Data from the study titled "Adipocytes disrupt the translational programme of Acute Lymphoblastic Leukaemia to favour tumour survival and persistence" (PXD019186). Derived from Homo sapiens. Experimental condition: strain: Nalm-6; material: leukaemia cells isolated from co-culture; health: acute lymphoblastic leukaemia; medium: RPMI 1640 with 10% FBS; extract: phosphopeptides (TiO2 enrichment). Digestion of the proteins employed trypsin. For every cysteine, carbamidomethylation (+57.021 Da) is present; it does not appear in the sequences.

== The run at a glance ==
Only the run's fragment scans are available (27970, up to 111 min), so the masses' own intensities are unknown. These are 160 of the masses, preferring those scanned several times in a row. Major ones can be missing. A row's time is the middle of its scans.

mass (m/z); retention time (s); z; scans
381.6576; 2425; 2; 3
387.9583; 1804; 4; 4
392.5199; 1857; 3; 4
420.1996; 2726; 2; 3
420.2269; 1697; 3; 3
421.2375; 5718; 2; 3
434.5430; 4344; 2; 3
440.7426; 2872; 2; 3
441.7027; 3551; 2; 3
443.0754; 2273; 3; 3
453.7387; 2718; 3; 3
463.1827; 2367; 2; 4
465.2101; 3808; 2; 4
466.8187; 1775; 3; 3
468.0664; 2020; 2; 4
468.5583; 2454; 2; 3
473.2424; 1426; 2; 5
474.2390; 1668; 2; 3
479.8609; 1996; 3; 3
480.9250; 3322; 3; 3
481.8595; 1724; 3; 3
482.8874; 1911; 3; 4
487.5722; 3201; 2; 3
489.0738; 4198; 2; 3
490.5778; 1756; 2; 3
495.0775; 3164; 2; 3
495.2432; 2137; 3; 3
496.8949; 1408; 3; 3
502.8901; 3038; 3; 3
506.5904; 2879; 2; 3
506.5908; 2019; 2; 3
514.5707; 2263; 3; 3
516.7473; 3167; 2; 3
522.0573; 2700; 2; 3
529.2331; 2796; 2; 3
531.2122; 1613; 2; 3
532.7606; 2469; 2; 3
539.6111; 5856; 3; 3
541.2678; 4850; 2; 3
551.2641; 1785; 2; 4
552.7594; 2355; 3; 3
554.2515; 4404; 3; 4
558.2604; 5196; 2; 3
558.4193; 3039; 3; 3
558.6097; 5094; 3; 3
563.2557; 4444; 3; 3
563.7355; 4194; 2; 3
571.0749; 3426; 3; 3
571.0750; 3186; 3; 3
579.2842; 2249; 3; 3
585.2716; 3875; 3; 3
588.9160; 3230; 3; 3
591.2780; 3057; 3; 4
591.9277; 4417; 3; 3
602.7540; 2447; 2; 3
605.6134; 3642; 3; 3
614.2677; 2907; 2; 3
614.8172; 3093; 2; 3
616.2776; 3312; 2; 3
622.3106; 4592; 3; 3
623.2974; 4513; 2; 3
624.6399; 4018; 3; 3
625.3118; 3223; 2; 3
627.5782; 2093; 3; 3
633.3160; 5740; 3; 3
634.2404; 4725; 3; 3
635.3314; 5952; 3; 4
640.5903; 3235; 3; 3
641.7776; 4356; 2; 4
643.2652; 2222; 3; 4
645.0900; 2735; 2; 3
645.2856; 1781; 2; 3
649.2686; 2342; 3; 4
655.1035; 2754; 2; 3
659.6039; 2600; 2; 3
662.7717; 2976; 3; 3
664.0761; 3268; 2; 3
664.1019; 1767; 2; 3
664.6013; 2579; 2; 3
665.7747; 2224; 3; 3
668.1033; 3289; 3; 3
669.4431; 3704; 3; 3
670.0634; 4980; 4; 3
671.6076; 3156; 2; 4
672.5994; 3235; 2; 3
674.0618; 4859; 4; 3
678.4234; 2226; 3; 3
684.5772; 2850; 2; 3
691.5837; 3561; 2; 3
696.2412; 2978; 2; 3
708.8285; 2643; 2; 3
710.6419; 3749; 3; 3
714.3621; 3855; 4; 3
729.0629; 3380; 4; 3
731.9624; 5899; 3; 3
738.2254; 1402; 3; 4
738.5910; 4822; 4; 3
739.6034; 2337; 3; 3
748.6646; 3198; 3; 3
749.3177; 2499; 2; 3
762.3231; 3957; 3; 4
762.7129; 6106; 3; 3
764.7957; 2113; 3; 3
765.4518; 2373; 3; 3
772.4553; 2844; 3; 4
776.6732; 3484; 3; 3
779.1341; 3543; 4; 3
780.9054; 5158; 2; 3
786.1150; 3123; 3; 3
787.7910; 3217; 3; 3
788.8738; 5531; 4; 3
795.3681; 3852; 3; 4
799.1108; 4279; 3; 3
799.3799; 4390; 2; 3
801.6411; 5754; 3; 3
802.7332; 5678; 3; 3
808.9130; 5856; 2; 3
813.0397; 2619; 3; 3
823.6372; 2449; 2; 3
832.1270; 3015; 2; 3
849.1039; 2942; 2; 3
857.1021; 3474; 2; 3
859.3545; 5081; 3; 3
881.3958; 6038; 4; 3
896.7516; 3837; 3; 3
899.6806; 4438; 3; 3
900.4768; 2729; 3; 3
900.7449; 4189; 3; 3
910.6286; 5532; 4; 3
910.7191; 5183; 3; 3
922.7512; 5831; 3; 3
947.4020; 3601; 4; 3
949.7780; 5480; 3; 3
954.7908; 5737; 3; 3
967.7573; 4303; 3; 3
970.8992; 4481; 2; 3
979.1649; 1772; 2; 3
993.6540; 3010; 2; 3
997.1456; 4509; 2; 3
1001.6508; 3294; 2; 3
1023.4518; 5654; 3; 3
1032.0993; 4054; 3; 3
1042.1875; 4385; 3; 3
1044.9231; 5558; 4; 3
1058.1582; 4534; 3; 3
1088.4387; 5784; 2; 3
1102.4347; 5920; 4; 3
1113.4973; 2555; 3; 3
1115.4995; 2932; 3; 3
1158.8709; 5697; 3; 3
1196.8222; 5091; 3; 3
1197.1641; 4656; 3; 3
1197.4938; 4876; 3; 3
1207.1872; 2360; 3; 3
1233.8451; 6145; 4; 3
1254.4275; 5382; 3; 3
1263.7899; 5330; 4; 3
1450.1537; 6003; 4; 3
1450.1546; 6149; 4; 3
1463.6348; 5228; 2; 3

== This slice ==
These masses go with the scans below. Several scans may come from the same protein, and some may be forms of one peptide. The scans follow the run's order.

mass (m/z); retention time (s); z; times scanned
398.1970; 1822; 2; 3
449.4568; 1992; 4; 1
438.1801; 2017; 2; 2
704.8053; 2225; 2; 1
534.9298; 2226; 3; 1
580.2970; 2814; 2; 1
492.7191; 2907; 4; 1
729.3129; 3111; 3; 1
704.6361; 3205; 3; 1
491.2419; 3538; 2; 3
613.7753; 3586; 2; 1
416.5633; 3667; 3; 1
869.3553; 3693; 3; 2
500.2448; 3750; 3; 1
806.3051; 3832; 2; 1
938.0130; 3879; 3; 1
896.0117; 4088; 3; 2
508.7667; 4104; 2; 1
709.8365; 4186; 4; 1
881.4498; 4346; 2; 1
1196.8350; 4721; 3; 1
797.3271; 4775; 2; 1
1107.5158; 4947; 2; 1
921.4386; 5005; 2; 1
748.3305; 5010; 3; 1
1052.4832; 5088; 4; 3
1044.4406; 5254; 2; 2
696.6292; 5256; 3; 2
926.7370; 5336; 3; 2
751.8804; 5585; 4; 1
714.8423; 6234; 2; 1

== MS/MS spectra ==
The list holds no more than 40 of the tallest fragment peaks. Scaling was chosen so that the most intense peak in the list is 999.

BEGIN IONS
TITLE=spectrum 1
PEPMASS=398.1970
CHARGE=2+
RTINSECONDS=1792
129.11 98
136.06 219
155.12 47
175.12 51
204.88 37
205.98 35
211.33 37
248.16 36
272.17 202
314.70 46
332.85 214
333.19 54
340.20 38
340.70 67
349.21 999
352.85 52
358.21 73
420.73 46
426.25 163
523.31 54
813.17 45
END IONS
Proposed peptides: {"SNHGQPR": "weak, 40%"}
Fragment assignments: 175.12: y1; 272.17: y2

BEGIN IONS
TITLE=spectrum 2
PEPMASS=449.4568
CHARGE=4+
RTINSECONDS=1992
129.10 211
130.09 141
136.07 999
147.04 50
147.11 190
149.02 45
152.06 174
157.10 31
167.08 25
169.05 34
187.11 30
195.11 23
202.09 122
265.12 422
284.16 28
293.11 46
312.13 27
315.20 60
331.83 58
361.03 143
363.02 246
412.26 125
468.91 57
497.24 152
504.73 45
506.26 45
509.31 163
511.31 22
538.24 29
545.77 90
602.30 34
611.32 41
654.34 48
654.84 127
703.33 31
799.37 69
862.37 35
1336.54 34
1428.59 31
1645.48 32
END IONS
Proposed peptides: {"YEPSDKDRQS[+79.9663]PPPAK": "very strong, 98%"}
Fragment assignments: 129.10: y1-H2O; 130.09: y1-NH3; 136.07: imm(Y); 147.11: y1; 195.11: int PP; 265.12: a2; 293.11: b2; 315.20: y3; 412.26: y4; 509.31: y5; 538.24: y9^2; 602.30: y10^2; 654.34: y12-H3PO4^2; 703.33: y12^2

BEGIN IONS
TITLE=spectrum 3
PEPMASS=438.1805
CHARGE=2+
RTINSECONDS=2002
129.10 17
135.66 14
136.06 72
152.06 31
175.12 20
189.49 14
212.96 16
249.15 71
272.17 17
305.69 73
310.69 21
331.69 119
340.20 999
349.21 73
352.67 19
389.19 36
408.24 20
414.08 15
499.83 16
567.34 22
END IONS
Proposed peptides: {"S[+79.9663]NHGQPR": "strong, 90%"}
Fragment assignments: 175.12: y1; 272.17: y2; 389.19: p-H3PO4^2

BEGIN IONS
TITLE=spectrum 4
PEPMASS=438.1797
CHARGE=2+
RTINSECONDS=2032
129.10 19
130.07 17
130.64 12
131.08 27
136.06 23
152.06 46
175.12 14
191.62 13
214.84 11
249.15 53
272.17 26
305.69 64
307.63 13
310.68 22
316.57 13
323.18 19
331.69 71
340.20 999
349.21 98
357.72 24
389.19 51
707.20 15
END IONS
Proposed peptides: {"S[+79.9663]NHGQPR": "strong, 90%"}
Fragment assignments: 175.12: y1; 272.17: y2; 389.19: p-H3PO4^2

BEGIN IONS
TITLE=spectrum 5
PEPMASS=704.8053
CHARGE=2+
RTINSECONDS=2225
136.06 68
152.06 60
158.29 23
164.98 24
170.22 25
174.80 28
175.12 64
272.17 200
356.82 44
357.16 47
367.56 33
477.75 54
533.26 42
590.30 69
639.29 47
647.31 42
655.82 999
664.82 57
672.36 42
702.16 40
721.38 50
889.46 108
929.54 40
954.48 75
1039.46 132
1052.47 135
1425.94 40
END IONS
Proposed peptides: {"MPQPSSGRES[+79.9663]PR": "moderate, 70%", "MPQPS[+79.9663]SGRESPR": "very weak, 10%", "MPQPSS[+79.9663]GRESPR": "very weak, 5%"}
These differ only in where the modification sits.
Fragment assignments, taking the likeliest candidate: 175.12: y1; 272.17: y2; 357.16: b3; 477.75: y9-H3PO4^2; 590.30: y11-H3PO4^2; 639.29: y11^2; 655.82: p-H3PO4^2; 954.48: y9-H3PO4; 1039.46: b10-H3PO4; 1052.47: y9

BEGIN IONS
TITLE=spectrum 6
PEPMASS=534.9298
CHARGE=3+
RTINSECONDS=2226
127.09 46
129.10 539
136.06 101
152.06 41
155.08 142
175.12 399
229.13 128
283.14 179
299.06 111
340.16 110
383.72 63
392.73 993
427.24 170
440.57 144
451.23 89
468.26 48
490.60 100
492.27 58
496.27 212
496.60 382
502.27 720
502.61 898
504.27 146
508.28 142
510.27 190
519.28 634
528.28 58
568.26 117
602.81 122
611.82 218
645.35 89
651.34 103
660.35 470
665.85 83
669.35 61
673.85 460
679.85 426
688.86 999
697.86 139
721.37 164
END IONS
Proposed peptides: {"KGPGQPSS[+79.9663]PQRLDR": "strong, 95%"}
Fragment assignments: 127.09: int GP-CO; 155.08: int GP; 175.12: y1; 283.14: int PGQ; 340.16: int GPGQ; 383.72: y6-H2O^2; 392.73: y6^2; 427.24: y7-H3PO4^2; 451.23: b5-NH3; 468.26: b5; 502.27: p-H3PO4^3; 502.61: p-H3PO4^3 iso1; 519.28: y9-H3PO4^2; 568.26: y9^2; 611.82: y11-H3PO4^2; 660.35: y12-H3PO4^2; 665.85: b13-H3PO4^2; 688.86: y13-H3PO4^2; 721.37: b8-H3PO4

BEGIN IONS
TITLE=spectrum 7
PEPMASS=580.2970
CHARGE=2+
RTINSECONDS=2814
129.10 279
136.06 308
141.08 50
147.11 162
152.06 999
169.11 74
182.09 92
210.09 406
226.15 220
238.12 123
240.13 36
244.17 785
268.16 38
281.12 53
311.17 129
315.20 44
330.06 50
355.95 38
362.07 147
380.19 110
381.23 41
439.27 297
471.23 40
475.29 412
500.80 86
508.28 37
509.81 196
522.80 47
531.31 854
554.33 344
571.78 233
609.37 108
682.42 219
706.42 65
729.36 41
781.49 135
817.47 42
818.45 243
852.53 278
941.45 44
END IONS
Proposed peptides: {"APAAS[+79.9663]KAPAAPK": "very strong, 98%"}
Fragment assignments: 129.10: y1-H2O; 147.11: y1; 226.15: y2-H2O; 240.13: b3; 244.17: y2; 311.17: b4; 315.20: y3; 380.19: b5-H3PO4; 508.28: b6-H3PO4; 531.31: p-H3PO4^2; 554.33: y6; 571.78: p-NH3^2; 682.42: y7; 818.45: b10-H3PO4

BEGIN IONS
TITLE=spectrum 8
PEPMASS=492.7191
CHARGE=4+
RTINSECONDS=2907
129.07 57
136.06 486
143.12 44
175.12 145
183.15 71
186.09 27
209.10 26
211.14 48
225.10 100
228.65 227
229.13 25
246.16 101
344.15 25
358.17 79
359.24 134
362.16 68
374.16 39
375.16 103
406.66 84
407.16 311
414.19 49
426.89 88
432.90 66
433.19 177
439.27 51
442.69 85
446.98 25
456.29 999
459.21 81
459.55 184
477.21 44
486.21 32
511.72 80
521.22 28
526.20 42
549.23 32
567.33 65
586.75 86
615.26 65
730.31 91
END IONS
Proposed peptides: {"SHHAPMS[+79.9663]PGSSGGGGQPLAR": "very strong, 98%"}
Fragment assignments: 175.12: y1; 183.15: int PL-CO; 186.09: int GQ; 209.10: int HA; 211.14: int PL; 225.10: b2; 228.65: y4^2; 229.13: y2-NH3; 246.16: y2; 344.15: b3-H2O; 359.24: y3; 362.16: b3; 414.19: b8-H3PO4^2; 433.19: b4; 439.27: y4-NH3; 442.69: b9-H3PO4^2; 456.29: y4; 486.21: b10-H3PO4^2; 526.20: b10-H2O^2; 567.33: y5-NH3; 586.75: b13-H3PO4^2; 615.26: b14-H3PO4^2; 730.31: b7-H3PO4

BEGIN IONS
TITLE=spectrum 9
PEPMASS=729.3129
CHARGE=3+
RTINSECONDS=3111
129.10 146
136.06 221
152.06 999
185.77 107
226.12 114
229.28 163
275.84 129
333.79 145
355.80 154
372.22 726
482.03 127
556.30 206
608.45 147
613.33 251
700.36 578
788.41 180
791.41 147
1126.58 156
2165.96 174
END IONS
Proposed peptides: {"LSVSSNDTQES[+79.9663]GNSSGPSPGAK": "very weak, 15%", "LSVS[+79.9663]SNDTQESGNSSGPSPGAK": "very weak, 10%", "LSVSS[+79.9663]NDTQESGNSSGPSPGAK": "very weak, 10%", "LS[+79.9663]VSSNDTQESGNSSGPSPGAK": "very weak, 10%"}
These differ only in where the modification sits.
Fragment assignments, taking the likeliest candidate: 129.10: y1-H2O; 226.12: int PGA; 372.22: y4; 556.30: y6; 613.33: y7; 700.36: y8

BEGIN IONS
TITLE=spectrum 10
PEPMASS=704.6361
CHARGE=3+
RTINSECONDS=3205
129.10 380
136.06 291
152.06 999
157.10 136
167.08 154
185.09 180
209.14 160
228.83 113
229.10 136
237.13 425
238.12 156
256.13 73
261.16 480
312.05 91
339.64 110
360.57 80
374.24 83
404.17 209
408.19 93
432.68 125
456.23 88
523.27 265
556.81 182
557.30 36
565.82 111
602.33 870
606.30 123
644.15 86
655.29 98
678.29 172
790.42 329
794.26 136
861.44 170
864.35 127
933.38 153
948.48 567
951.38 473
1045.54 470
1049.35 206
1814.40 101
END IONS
Proposed peptides: {"HVSTS[+79.9663]SDEGSPSASTPMINK": "very weak, 30%", "HVS[+79.9663]TSSDEGSPSASTPMINK": "very weak, 25%", "HVSTSS[+79.9663]DEGSPSASTPMINK": "very weak, 20%", "HVST[+79.9663]SSDEGSPSASTPMINK": "very weak, 15%"}
These differ only in where the modification sits.
Fragment assignments, taking the likeliest candidate: 129.10: y1-H2O; 157.10: int SP-CO; 167.08: int SP-H2O; 185.09: int SP; 209.14: a2; 229.10: int PM; 237.13: b2; 261.16: y2; 374.24: y3; 456.23: int PMIN; 523.27: y10^2; 602.33: y5; 790.42: y7; 794.26: b7; 861.44: y8; 948.48: y9; 1045.54: y10; 1049.35: b10-H2O

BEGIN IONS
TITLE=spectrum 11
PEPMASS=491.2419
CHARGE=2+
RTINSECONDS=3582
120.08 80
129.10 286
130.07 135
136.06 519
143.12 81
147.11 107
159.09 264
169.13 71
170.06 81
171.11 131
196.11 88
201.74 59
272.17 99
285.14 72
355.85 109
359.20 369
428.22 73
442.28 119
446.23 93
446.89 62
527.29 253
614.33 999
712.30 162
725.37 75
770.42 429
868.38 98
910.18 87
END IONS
Proposed peptides: {"LGVSVS[+79.9663]PSR": "strong, 95%"}
Fragment assignments: 143.12: a2; 171.11: b2; 359.20: y3; 428.22: y4-H3PO4; 527.29: y5-H3PO4; 614.33: y6-H3PO4; 712.30: y6; 770.42: y8-H3PO4; 868.38: y8

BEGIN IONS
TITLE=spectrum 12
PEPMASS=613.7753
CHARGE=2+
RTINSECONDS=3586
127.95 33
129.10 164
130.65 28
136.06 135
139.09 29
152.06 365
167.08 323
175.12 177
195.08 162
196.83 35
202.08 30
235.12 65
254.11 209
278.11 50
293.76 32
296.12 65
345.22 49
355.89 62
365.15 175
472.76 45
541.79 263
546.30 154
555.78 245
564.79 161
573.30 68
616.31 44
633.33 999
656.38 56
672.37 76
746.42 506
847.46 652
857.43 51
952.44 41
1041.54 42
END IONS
Proposed peptides: {"DS[+79.9663]PTLSNSGIR": "very strong, 99%"}
Fragment assignments: 175.12: y1; 202.08: int SN; 345.22: y3; 472.76: y9^2; 546.30: y5; 564.79: p-H3PO4^2; 616.31: y6-NH3; 633.33: y6; 746.42: y7; 847.46: y8

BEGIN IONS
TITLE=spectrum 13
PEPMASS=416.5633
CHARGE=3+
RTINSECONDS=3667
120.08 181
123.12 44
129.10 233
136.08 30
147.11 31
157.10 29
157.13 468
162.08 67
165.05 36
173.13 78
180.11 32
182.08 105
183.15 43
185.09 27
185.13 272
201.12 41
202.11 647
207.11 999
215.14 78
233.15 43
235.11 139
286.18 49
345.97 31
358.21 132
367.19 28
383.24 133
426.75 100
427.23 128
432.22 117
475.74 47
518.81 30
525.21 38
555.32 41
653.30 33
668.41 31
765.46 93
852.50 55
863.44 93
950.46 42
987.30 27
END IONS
Proposed peptides: {"IAISPLKS[+79.9663]PNK": "very strong, 99%"}
Fragment assignments: 129.10: y1-H2O; 147.11: y1; 157.13: a2; 185.13: b2; 358.21: y3; 383.24: y7-H3PO4^2; 426.75: y8-H3PO4^2; 427.23: y4-H3PO4; 432.22: y7^2; 475.74: y8^2; 518.81: y10-H3PO4^2; 525.21: y4; 555.32: y5-H3PO4; 653.30: y5; 668.41: y6-H3PO4; 765.46: y7-H3PO4; 852.50: y8-H3PO4; 863.44: y7; 950.46: y8

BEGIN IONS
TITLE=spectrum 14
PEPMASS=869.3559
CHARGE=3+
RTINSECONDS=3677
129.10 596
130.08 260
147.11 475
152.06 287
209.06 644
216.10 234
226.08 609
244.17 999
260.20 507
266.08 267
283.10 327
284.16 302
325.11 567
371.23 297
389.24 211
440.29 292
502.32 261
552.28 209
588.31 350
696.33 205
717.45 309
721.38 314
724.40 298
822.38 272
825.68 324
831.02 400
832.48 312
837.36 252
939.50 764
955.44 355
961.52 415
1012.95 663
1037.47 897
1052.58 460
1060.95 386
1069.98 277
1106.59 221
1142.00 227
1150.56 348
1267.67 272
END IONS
Proposed peptides: {"[-17.0265]-QNGSNDSDRYS[+79.9663]DNEEDSKIELK": "weak, 60%", "[-17.0265]-QNGSNDS[+79.9663]DRYSDNEEDSKIELK": "weak, 40%"}
These differ only in where the modification sits.
Fragment assignments, taking the likeliest candidate: 129.10: y1-H2O; 130.08: y1-NH3; 147.11: y1; 209.06: b2-NH3; 226.08: b2; 260.20: y2; 266.08: b3-NH3; 283.10: b3; 371.23: y3-H2O; 389.24: y3; 502.32: y4; 717.45: y6; 832.48: y7; 955.44: y16-H3PO4^2; 961.52: y8; 1012.95: y17-H3PO4^2; 1069.98: y18-H3PO4^2; 1142.00: y20-H3PO4^2

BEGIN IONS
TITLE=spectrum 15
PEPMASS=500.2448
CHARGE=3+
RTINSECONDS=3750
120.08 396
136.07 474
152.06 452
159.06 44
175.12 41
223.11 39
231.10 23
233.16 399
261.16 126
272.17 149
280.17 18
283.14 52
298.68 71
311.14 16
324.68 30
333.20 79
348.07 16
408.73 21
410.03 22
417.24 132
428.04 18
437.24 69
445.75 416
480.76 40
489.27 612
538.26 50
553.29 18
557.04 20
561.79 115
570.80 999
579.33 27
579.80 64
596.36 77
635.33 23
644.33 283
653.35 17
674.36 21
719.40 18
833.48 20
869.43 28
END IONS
Proposed peptides: {"IFYSGPAS[+79.9663]PARPR": "very strong, 99%"}
Fragment assignments: 120.08: imm(F); 175.12: y1; 233.16: a2; 261.16: b2; 272.17: y2; 283.14: int FY-CO; 298.68: y5^2; 311.14: int FY; 333.20: y6-H3PO4^2; 417.24: y8-H3PO4^2; 445.75: y9-H3PO4^2; 489.27: y10-H3PO4^2; 538.26: y10^2; 570.80: y11-H3PO4^2; 579.33: y5-NH3; 596.36: y5; 644.33: y12-H3PO4^2; 833.48: y8-H3PO4

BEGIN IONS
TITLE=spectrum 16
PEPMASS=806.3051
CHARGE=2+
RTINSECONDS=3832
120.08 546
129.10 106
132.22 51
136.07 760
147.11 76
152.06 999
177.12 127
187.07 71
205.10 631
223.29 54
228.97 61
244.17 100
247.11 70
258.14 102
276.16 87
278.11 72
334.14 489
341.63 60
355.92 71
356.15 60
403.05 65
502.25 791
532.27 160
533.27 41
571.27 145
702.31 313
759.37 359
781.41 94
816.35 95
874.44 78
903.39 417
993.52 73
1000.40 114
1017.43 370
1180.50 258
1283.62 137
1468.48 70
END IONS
Proposed peptides: {"FGEYNSNMS[+79.9663]PEEK": "very strong, 99%"}
Fragment assignments: 120.08: imm(F); 129.10: y1-H2O; 147.11: y1; 187.07: int GE; 205.10: b2; 258.14: y2-H2O; 276.16: y2; 278.11: int YN; 334.14: b3; 356.15: int PEE; 502.25: y4; 571.27: y5-H3PO4; 702.31: y6-H3PO4; 816.35: y7-H3PO4; 903.39: y8-H3PO4; 1017.43: y9-H3PO4; 1180.50: y10-H3PO4

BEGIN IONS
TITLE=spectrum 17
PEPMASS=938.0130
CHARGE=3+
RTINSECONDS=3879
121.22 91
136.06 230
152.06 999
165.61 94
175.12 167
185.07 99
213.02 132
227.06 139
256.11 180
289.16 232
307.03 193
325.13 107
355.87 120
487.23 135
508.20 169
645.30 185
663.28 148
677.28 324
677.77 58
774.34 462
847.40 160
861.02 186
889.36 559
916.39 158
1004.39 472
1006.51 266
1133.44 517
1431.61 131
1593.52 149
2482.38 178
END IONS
Proposed peptides: not identified

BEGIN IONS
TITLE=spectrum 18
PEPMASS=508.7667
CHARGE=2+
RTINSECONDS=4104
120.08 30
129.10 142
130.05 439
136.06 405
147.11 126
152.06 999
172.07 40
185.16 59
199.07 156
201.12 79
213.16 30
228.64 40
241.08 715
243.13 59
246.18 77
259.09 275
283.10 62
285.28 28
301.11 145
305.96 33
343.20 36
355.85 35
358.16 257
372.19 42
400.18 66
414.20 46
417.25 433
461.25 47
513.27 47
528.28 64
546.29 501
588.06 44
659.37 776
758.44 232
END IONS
Proposed peptides: {"EEVIENGVK": "weak, 55%", "EEIVENGVK": "very weak, 20%"}
Two adjacent residues could be the other way round.
Fragment assignments, taking the likeliest candidate: 129.10: y1-H2O; 147.11: y1; 172.07: int NG; 185.16: int VI-CO; 213.16: int VI; 241.08: b2-H2O; 243.13: int IE; 246.18: y2; 259.09: b2; 283.10: int ENG-H2O; 301.11: int ENG; 358.16: b3; 400.18: int ENGV; 414.20: int IENG; 417.25: y4; 528.28: y5-H2O; 546.29: y5; 659.37: y6; 758.44: y7

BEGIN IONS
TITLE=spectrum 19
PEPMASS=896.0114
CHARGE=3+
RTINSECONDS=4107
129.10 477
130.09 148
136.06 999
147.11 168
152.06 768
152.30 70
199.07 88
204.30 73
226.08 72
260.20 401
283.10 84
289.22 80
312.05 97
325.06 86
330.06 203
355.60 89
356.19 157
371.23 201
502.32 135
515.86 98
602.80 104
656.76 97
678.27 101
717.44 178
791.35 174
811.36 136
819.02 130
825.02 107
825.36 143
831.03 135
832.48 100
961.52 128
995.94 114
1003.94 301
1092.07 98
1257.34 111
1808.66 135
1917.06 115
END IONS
Proposed peptides: {"[-17.0265]-QNGS[+79.9663]NDS[+79.9663]DRYSDNEEDSKIELK": "very weak, 20%", "[-17.0265]-QNGS[+79.9663]NDSDRYS[+79.9663]DNEEDSKIELK": "very weak, 20%", "[-17.0265]-QNGSNDS[+79.9663]DRYS[+79.9663]DNEEDSKIELK": "very weak, 15%", "[-17.0265]-QNGSNDS[+79.9663]DRY[+79.9663]SDNEEDSKIELK": "very weak, 10%"}
These differ only in where the modification sits.
Fragment assignments, taking the likeliest candidate: 129.10: y1-H2O; 130.09: y1-NH3; 147.11: y1; 226.08: b2; 260.20: y2; 283.10: b3; 371.23: y3-H2O; 502.32: y4; 602.80: y10^2; 717.44: y6; 832.48: y7; 961.52: y8

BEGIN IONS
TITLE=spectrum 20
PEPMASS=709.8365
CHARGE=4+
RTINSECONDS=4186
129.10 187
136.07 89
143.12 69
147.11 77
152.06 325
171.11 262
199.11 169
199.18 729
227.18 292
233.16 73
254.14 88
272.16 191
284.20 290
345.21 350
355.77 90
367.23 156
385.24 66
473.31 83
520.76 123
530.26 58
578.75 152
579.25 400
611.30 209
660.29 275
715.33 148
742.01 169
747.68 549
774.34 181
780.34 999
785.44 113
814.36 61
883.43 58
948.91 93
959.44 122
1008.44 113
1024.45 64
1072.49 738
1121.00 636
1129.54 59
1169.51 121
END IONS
Proposed peptides: {"LLGLTPPEGGAGDRSEEEAS[+79.9663]STEKPTK": "very weak, 35%", "LLGLTPPEGGAGDRSEEEASS[+79.9663]TEKPTK": "very weak, 30%", "LLGLTPPEGGAGDRSEEEASST[+79.9663]EKPTK": "very weak, 15%", "LLGLTPPEGGAGDRS[+79.9663]EEEASSTEKPTK": "very weak, 10%"}
These differ only in where the modification sits.
Fragment assignments, taking the likeliest candidate: 129.10: y1-H2O; 143.12: int LG-CO; 147.11: y1; 171.11: int LG; 199.11: int TP; 199.18: a2; 227.18: b2; 272.16: int GLT; 284.20: b3; 345.21: y3; 385.24: int LGLT; 473.31: y4; 579.25: y10^2; 780.34: y22^3; 959.44: y19-H3PO4^2; 1008.44: y19^2; 1072.49: y21-H3PO4^2

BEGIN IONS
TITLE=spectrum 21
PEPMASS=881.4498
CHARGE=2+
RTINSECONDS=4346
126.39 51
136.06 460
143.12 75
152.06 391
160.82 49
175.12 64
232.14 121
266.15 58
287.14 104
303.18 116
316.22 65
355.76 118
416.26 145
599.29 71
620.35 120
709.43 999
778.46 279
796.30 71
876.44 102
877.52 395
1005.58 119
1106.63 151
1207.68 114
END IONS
Proposed peptides: {"AVTGQTTQVS[+79.9663]PPVIAGR": "very strong, 99%"}
Fragment assignments: 143.12: a2; 175.12: y1; 232.14: y2; 287.14: int TGQ; 303.18: y3; 416.26: y4; 709.43: y7; 778.46: y8-H3PO4; 876.44: y8; 877.52: y9-H3PO4; 1005.58: y10-H3PO4; 1106.63: y11-H3PO4; 1207.68: y12-H3PO4

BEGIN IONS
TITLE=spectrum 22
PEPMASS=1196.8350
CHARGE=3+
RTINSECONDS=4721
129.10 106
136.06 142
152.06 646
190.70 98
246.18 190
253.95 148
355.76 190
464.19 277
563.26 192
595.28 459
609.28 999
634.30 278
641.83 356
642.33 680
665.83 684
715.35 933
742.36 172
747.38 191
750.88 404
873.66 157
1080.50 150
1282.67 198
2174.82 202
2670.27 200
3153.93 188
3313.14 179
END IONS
Proposed peptides: {"EVSHAGASMSSASSDTGMSPSSSS[+79.9663]PPQNVLAVECR via the M+1 peak": "very weak, 10%", "EVSHAGASMSSASSDTGMS[+79.9663]PSSSSPPQNVLAVECR via the M+1 peak": "very weak, 10%", "EVS[+79.9663]HAGASMSSASSDTGMSPSSSSPPQNVLAVECR via the M+1 peak": "very weak, 5%"}
These differ only in where the modification sits.
Fragment assignments, taking the likeliest candidate: 464.19: y3; 563.26: y4; 634.30: y5; 641.83: y11^2; 642.33: y11^2 iso1; 747.38: y6; 1282.67: y11

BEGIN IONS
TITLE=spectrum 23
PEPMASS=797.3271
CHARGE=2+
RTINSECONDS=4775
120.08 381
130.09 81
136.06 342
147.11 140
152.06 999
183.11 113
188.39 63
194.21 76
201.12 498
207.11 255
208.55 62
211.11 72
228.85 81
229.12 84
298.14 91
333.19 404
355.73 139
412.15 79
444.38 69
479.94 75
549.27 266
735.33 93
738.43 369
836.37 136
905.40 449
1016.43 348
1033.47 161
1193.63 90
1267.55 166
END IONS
Proposed peptides: {"EVSFQS[+79.9663]TGESEWK": "strong, 95%"}
Fragment assignments: 120.08: imm(F); 130.09: y1-NH3; 147.11: y1; 201.12: a2; 211.11: b2-H2O; 229.12: b2; 298.14: b3-H2O; 333.19: y2; 549.27: y4; 735.33: y6; 836.37: y7; 905.40: y8-H3PO4; 1033.47: y9-H3PO4; 1267.55: y11-H3PO4

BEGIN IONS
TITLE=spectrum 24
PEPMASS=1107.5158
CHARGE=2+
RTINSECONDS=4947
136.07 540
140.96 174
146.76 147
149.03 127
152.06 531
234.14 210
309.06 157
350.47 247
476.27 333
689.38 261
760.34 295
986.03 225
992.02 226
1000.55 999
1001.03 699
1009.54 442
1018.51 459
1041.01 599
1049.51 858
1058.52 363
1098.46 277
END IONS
Proposed peptides: {"LPNNSS[+79.9663]RPST[+79.9663]PTINVLESK": "very weak, 15%", "LPNNS[+79.9663]SRPST[+79.9663]PTINVLESK": "very weak, 15%", "LPNNSSRPS[+79.9663]T[+79.9663]PTINVLESK": "very weak, 10%", "LPNNS[+79.9663]S[+79.9663]RPSTPTINVLESK": "very weak, 5%"}
These differ only in where the modification sits.
Fragment assignments, taking the likeliest candidate: 234.14: y2; 476.27: y4; 689.38: y6; 1000.55: y9; 1058.52: p-H3PO4^2

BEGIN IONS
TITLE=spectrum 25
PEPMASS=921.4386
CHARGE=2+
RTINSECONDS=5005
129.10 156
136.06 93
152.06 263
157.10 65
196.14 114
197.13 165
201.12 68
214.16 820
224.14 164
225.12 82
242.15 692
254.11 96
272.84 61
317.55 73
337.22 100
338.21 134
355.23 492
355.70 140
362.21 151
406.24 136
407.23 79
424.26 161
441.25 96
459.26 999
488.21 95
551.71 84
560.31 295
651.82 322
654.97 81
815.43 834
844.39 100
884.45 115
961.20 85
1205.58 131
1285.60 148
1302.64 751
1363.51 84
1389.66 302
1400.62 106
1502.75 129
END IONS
Proposed peptides: {"QLLSPSSFS[+79.9663]PSATPSQK": "strong, 90%", "QLLSPSS[+79.9663]FSPSATPSQK": "very weak, 5%"}
These differ only in where the modification sits.
Fragment assignments, taking the likeliest candidate: 129.10: y1-H2O; 201.12: int LS; 214.16: a2; 224.14: b2-H2O; 225.12: b2-NH3; 242.15: b2; 337.22: b3-H2O; 338.21: b3-NH3; 355.23: b3; 362.21: y3; 424.26: b4-H2O; 441.25: y4-H2O; 459.26: y4; 560.31: y5; 651.82: y13-H3PO4^2; 815.43: y8; 884.45: y9-H3PO4; 1205.58: y12-H3PO4; 1302.64: y13-H3PO4; 1389.66: y14-H3PO4; 1400.62: y13; 1502.75: y15-H3PO4

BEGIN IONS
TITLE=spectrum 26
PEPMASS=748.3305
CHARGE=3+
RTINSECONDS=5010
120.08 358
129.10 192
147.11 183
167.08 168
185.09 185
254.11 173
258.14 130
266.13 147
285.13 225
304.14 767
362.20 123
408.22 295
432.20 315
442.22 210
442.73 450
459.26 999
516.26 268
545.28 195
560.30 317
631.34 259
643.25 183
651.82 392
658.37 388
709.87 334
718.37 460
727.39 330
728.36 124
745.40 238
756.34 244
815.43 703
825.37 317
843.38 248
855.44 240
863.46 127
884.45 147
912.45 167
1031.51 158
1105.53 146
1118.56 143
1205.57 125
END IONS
Against scan 25, this peptide measures about 401.11 Da heavier. Shared peaks include that scan's y3, y4, y5 and y8. Moved by the same mass: scan 25's b2 to 643.25 (b5 here), b3 to 756.34 (b6 here).
Proposed peptides: {"S[+79.9663]PHQLLSPSSFS[+79.9663]PSATPSQK": "very strong, 99%"}
Fragment assignments: 120.08: imm(F); 129.10: y1-H2O; 147.11: y1; 167.08: b2-H3PO4; 185.09: int SP; 258.14: y2-NH3; 266.13: int HQ; 304.14: b3-H3PO4; 362.20: y3; 408.22: y8^2; 432.20: b4-H3PO4; 442.22: y4-NH3; 442.73: y9-H3PO4^2; 459.26: y4; 516.26: y10-H3PO4^2; 545.28: b5-H3PO4; 560.30: y5; 631.34: y6; 643.25: b5; 651.82: y13-H3PO4^2; 658.37: b6-H3PO4; 718.37: y7; 745.40: b7-H3PO4; 756.34: b6; 815.43: y8; 825.37: b7-H2O; 843.38: b7; 884.45: y9-H3PO4; 1031.51: y10-H3PO4; 1118.56: y11-H3PO4; 1205.57: y12-H3PO4

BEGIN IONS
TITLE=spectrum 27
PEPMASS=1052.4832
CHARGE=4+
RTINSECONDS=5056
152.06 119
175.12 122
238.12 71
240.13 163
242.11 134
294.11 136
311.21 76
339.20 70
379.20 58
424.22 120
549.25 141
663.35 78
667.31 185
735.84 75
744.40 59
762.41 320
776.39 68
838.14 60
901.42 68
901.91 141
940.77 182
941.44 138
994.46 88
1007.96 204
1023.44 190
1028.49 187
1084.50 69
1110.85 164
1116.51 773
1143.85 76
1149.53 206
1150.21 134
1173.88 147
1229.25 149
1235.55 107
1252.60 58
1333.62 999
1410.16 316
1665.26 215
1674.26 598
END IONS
Proposed peptides: {"SGPLS[+79.9663]PAAVPGNQMPPRPPSGQSDSIMHPSMNQSSIAQDR": "strong, 90%"}
Fragment assignments: 175.12: y1; 240.13: int PAA; 242.11: b3; 339.20: int PAAV; 424.22: b5-H3PO4; 663.35: b8-H3PO4; 667.31: y12^2; 735.84: y13^2; 762.41: b9-H3PO4; 776.39: y7; 901.42: y16^2; 901.91: y16^2 iso1; 940.77: y26^3; 1116.51: y31^3; 1149.53: y10; 1229.25: y35^3; 1235.55: y23^2; 1333.62: y12; 1665.26: y31-H2O^2; 1674.26: y31^2

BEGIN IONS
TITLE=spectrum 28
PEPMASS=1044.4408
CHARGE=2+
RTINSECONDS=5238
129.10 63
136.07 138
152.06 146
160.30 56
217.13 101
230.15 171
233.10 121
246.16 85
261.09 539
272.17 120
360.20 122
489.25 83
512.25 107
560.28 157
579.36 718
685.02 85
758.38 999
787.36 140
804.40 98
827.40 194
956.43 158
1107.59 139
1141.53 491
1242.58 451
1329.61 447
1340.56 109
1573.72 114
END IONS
Proposed peptides: {"MEVGPFSTGQES[+79.9663]PTAENAR": "very strong, 99%"}
Fragment assignments: 233.10: a2; 246.16: y2; 261.09: b2; 360.20: y3; 489.25: y4; 560.28: y5; 758.38: y7; 787.36: y15-H3PO4^2; 827.40: y8-H3PO4; 956.43: y9-H3PO4; 1141.53: y11-H3PO4; 1242.58: y12-H3PO4; 1329.61: y13-H3PO4; 1340.56: y12; 1573.72: y15-H3PO4

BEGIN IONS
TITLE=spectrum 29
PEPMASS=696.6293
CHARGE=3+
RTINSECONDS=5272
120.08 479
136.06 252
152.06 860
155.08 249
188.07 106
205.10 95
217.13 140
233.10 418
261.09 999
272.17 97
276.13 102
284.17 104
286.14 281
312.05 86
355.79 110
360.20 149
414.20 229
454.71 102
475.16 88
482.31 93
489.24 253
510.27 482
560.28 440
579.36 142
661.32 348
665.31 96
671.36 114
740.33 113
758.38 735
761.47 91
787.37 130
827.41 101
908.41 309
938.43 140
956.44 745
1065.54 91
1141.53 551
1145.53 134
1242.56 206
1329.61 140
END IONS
The same neutral mass as scan 28, in a different charge state. Shared peaks include scan 28's b2, y3, y4, y5 and y7.
Proposed peptides: {"MEVGPFSTGQES[+79.9663]PTAENAR": "very strong, 99%"}
Fragment assignments: 120.08: imm(F); 155.08: int GP; 233.10: a2; 261.09: b2; 286.14: int EVG; 360.20: y3; 414.20: y8-H3PO4^2; 489.24: y4; 560.28: y5; 661.32: y6; 665.31: y13-H3PO4^2; 758.38: y7; 787.37: y15-H3PO4^2; 827.41: y8-H3PO4; 956.44: y9-H3PO4; 1141.53: y11-H3PO4; 1242.56: y12-H3PO4; 1329.61: y13-H3PO4

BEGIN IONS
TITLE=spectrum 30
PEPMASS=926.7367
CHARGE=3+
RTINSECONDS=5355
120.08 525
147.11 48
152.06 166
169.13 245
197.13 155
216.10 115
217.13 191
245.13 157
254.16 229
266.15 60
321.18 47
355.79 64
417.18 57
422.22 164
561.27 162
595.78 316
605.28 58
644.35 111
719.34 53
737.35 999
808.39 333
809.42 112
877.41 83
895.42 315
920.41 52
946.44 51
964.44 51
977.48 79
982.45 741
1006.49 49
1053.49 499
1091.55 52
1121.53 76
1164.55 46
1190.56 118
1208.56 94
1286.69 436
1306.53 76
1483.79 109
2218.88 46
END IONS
Proposed peptides: {"FPPPQELS[+79.9663]QDSFGSQASSAPSMTSSK": "strong, 95%"}
Fragment assignments: 120.08: imm(F); 147.11: y1; 216.10: int SQ; 217.13: a2; 245.13: b2; 321.18: y3; 417.18: int PSMT; 422.22: y4; 719.34: y7-H2O; 737.35: y7; 808.39: y8; 809.42: b7; 877.41: y9-H2O; 895.42: y9; 964.44: y10-H2O; 982.45: y10; 1006.49: b9-H3PO4; 1053.49: y11; 1121.53: b10-H3PO4; 1208.56: b11-H3PO4; 1306.53: b11

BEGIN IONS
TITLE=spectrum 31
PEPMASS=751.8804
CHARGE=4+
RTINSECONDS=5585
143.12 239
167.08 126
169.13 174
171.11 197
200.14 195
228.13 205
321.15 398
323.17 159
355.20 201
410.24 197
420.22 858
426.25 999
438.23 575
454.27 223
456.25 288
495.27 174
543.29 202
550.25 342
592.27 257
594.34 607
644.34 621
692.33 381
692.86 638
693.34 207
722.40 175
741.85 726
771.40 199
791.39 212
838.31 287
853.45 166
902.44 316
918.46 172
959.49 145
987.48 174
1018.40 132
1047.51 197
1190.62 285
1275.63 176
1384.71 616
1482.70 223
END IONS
Proposed peptides: {"AVTTVTQSTPVPGPSVPPPEELQVS[+79.9663]PGPR": "strong, 90%"}
Fragment assignments: 143.12: a2; 171.11: b2; 200.14: int QV-CO; 228.13: int QV; 355.20: b4-H2O; 426.25: y4; 438.23: int PGPSV; 454.27: b5-H2O; 495.27: y5-H3PO4; 550.25: int PPPEE; 594.34: y6-H3PO4; 644.34: y12-H3PO4^2; 692.86: y13-H3PO4^2; 722.40: y7-H3PO4; 741.85: y13^2; 791.39: y14^2; 1190.62: y11-H3PO4; 1482.70: y13

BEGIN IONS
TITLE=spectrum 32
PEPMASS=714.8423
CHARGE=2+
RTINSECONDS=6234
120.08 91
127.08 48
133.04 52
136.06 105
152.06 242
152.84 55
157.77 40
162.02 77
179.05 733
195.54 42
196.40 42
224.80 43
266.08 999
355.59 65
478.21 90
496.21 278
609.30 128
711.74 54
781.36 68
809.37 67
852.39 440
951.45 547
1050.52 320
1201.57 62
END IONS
Proposed peptides: {"QRQYFELQCR via the M+1 peak": "very weak, 30%"}
Fragment assignments: 120.08: imm(F); 133.04: imm(C(cam)); 852.39: b6

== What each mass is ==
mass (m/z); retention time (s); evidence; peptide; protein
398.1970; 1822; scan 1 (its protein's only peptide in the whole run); SNHGQPR (only a guess); SOS1, if the peptide is right (rests on one peptide)
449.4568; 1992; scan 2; YEPSDKDRQS[+79.9663]PPPAK; ZC3H18
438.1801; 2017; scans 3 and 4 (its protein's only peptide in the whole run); S[+79.9663]NHGQPR; SOS1 (rests on one peptide)
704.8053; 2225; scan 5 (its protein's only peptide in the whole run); MPQPSSGRES[+79.9663]PR (site uncertain); NDUFV3 (or a close relative) (rests on one peptide)
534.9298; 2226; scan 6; KGPGQPSS[+79.9663]PQRLDR; CD2BP2
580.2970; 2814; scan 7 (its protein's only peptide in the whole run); APAAS[+79.9663]KAPAAPK; NYNRIN (rests on one peptide)
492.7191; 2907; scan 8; SHHAPMS[+79.9663]PGSSGGGGQPLAR; ARID1A
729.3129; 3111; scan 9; LSVSSNDTQES[+79.9663]GNSSGPSPGAK (only a guess); ARFGEF1, if the peptide is right
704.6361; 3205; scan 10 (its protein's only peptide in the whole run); HVSTS[+79.9663]SDEGSPSASTPMINK (site uncertain); LRRC8D (rests on one peptide)
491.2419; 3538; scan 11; LGVSVS[+79.9663]PSR; ZC3H18
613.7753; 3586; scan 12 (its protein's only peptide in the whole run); DS[+79.9663]PTLSNSGIR; ATP13A1 (rests on one peptide)
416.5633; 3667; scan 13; IAISPLKS[+79.9663]PNK; LIN54
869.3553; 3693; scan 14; [-17.0265]-QNGSNDSDRYS[+79.9663]DNEEDSKIELK (site uncertain); TMPO
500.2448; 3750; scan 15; IFYSGPAS[+79.9663]PARPR; ATAD2
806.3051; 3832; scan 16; FGEYNSNMS[+79.9663]PEEK; NOP14
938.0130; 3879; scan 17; not assigned; -
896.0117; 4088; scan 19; [-17.0265]-QNGS[+79.9663]NDS[+79.9663]DRYSDNEEDSKIELK (only a guess); TMPO, if the peptide is right
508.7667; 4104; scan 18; EEVIENGVK (uncertain); -
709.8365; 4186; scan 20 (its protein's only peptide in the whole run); LLGLTPPEGGAGDRSEEEAS[+79.9663]STEKPTK (site uncertain); NOL12 (rests on one peptide)
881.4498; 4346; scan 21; AVTGQTTQVS[+79.9663]PPVIAGR; LIN54
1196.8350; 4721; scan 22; EVSHAGASMSSASSDTGMSPSSSS[+79.9663]PPQNVLAVECR via the M+1 peak (only a guess); ARID4A, if the peptide is right
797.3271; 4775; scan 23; EVSFQS[+79.9663]TGESEWK; C1QBP
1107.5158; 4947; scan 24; LPNNSS[+79.9663]RPST[+79.9663]PTINVLESK (only a guess); EZH2, if the peptide is right
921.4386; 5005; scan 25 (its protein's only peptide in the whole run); QLLSPSSFS[+79.9663]PSATPSQK (site uncertain); POLA2 (rests on one peptide)
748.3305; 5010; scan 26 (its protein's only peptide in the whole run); S[+79.9663]PHQLLSPSSFS[+79.9663]PSATPSQK; POLA2 (rests on one peptide)
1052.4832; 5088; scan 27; SGPLS[+79.9663]PAAVPGNQMPPRPPSGQSDSIMHPSMNQSSIAQDR; ARID1A
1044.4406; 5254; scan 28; MEVGPFSTGQES[+79.9663]PTAENAR; LAS1L
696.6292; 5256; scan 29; MEVGPFSTGQES[+79.9663]PTAENAR; LAS1L
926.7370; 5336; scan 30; FPPPQELS[+79.9663]QDSFGSQASSAPSMTSSK; ARID1A
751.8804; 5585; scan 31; AVTTVTQSTPVPGPSVPPPEELQVS[+79.9663]PGPR; HCFC1
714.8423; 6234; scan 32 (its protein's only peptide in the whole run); QRQYFELQCR via the M+1 peak (only a guess); TAOK2 (or a close relative), if the peptide is right (rests on one peptide)

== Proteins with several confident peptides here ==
- Scans 2 and 11: 2 peptides of Zinc finger CCCH domain-containing protein 18 (ZC3H18, Q86VM9). These scans cover residues 529-537 and 833-847 of its 953 residues.
- Scans 8, 27 and 30: 3 peptides of AT-rich interactive domain-containing protein 1A (ARID1A, O14497). These scans cover residues 357-376, 597-622 and 711-750 of its 2285 residues.
- Scans 13 and 21: 2 peptides of Protein lin-54 homolog (LIN54, Q6MZP7). These scans cover residues 255-271 and 307-317 of its 749 residues.
- Scans 25 and 26: 2 peptides of DNA polymerase alpha subunit B (POLA2, Q14181). These scans cover residues 141-160 of its 598 residues.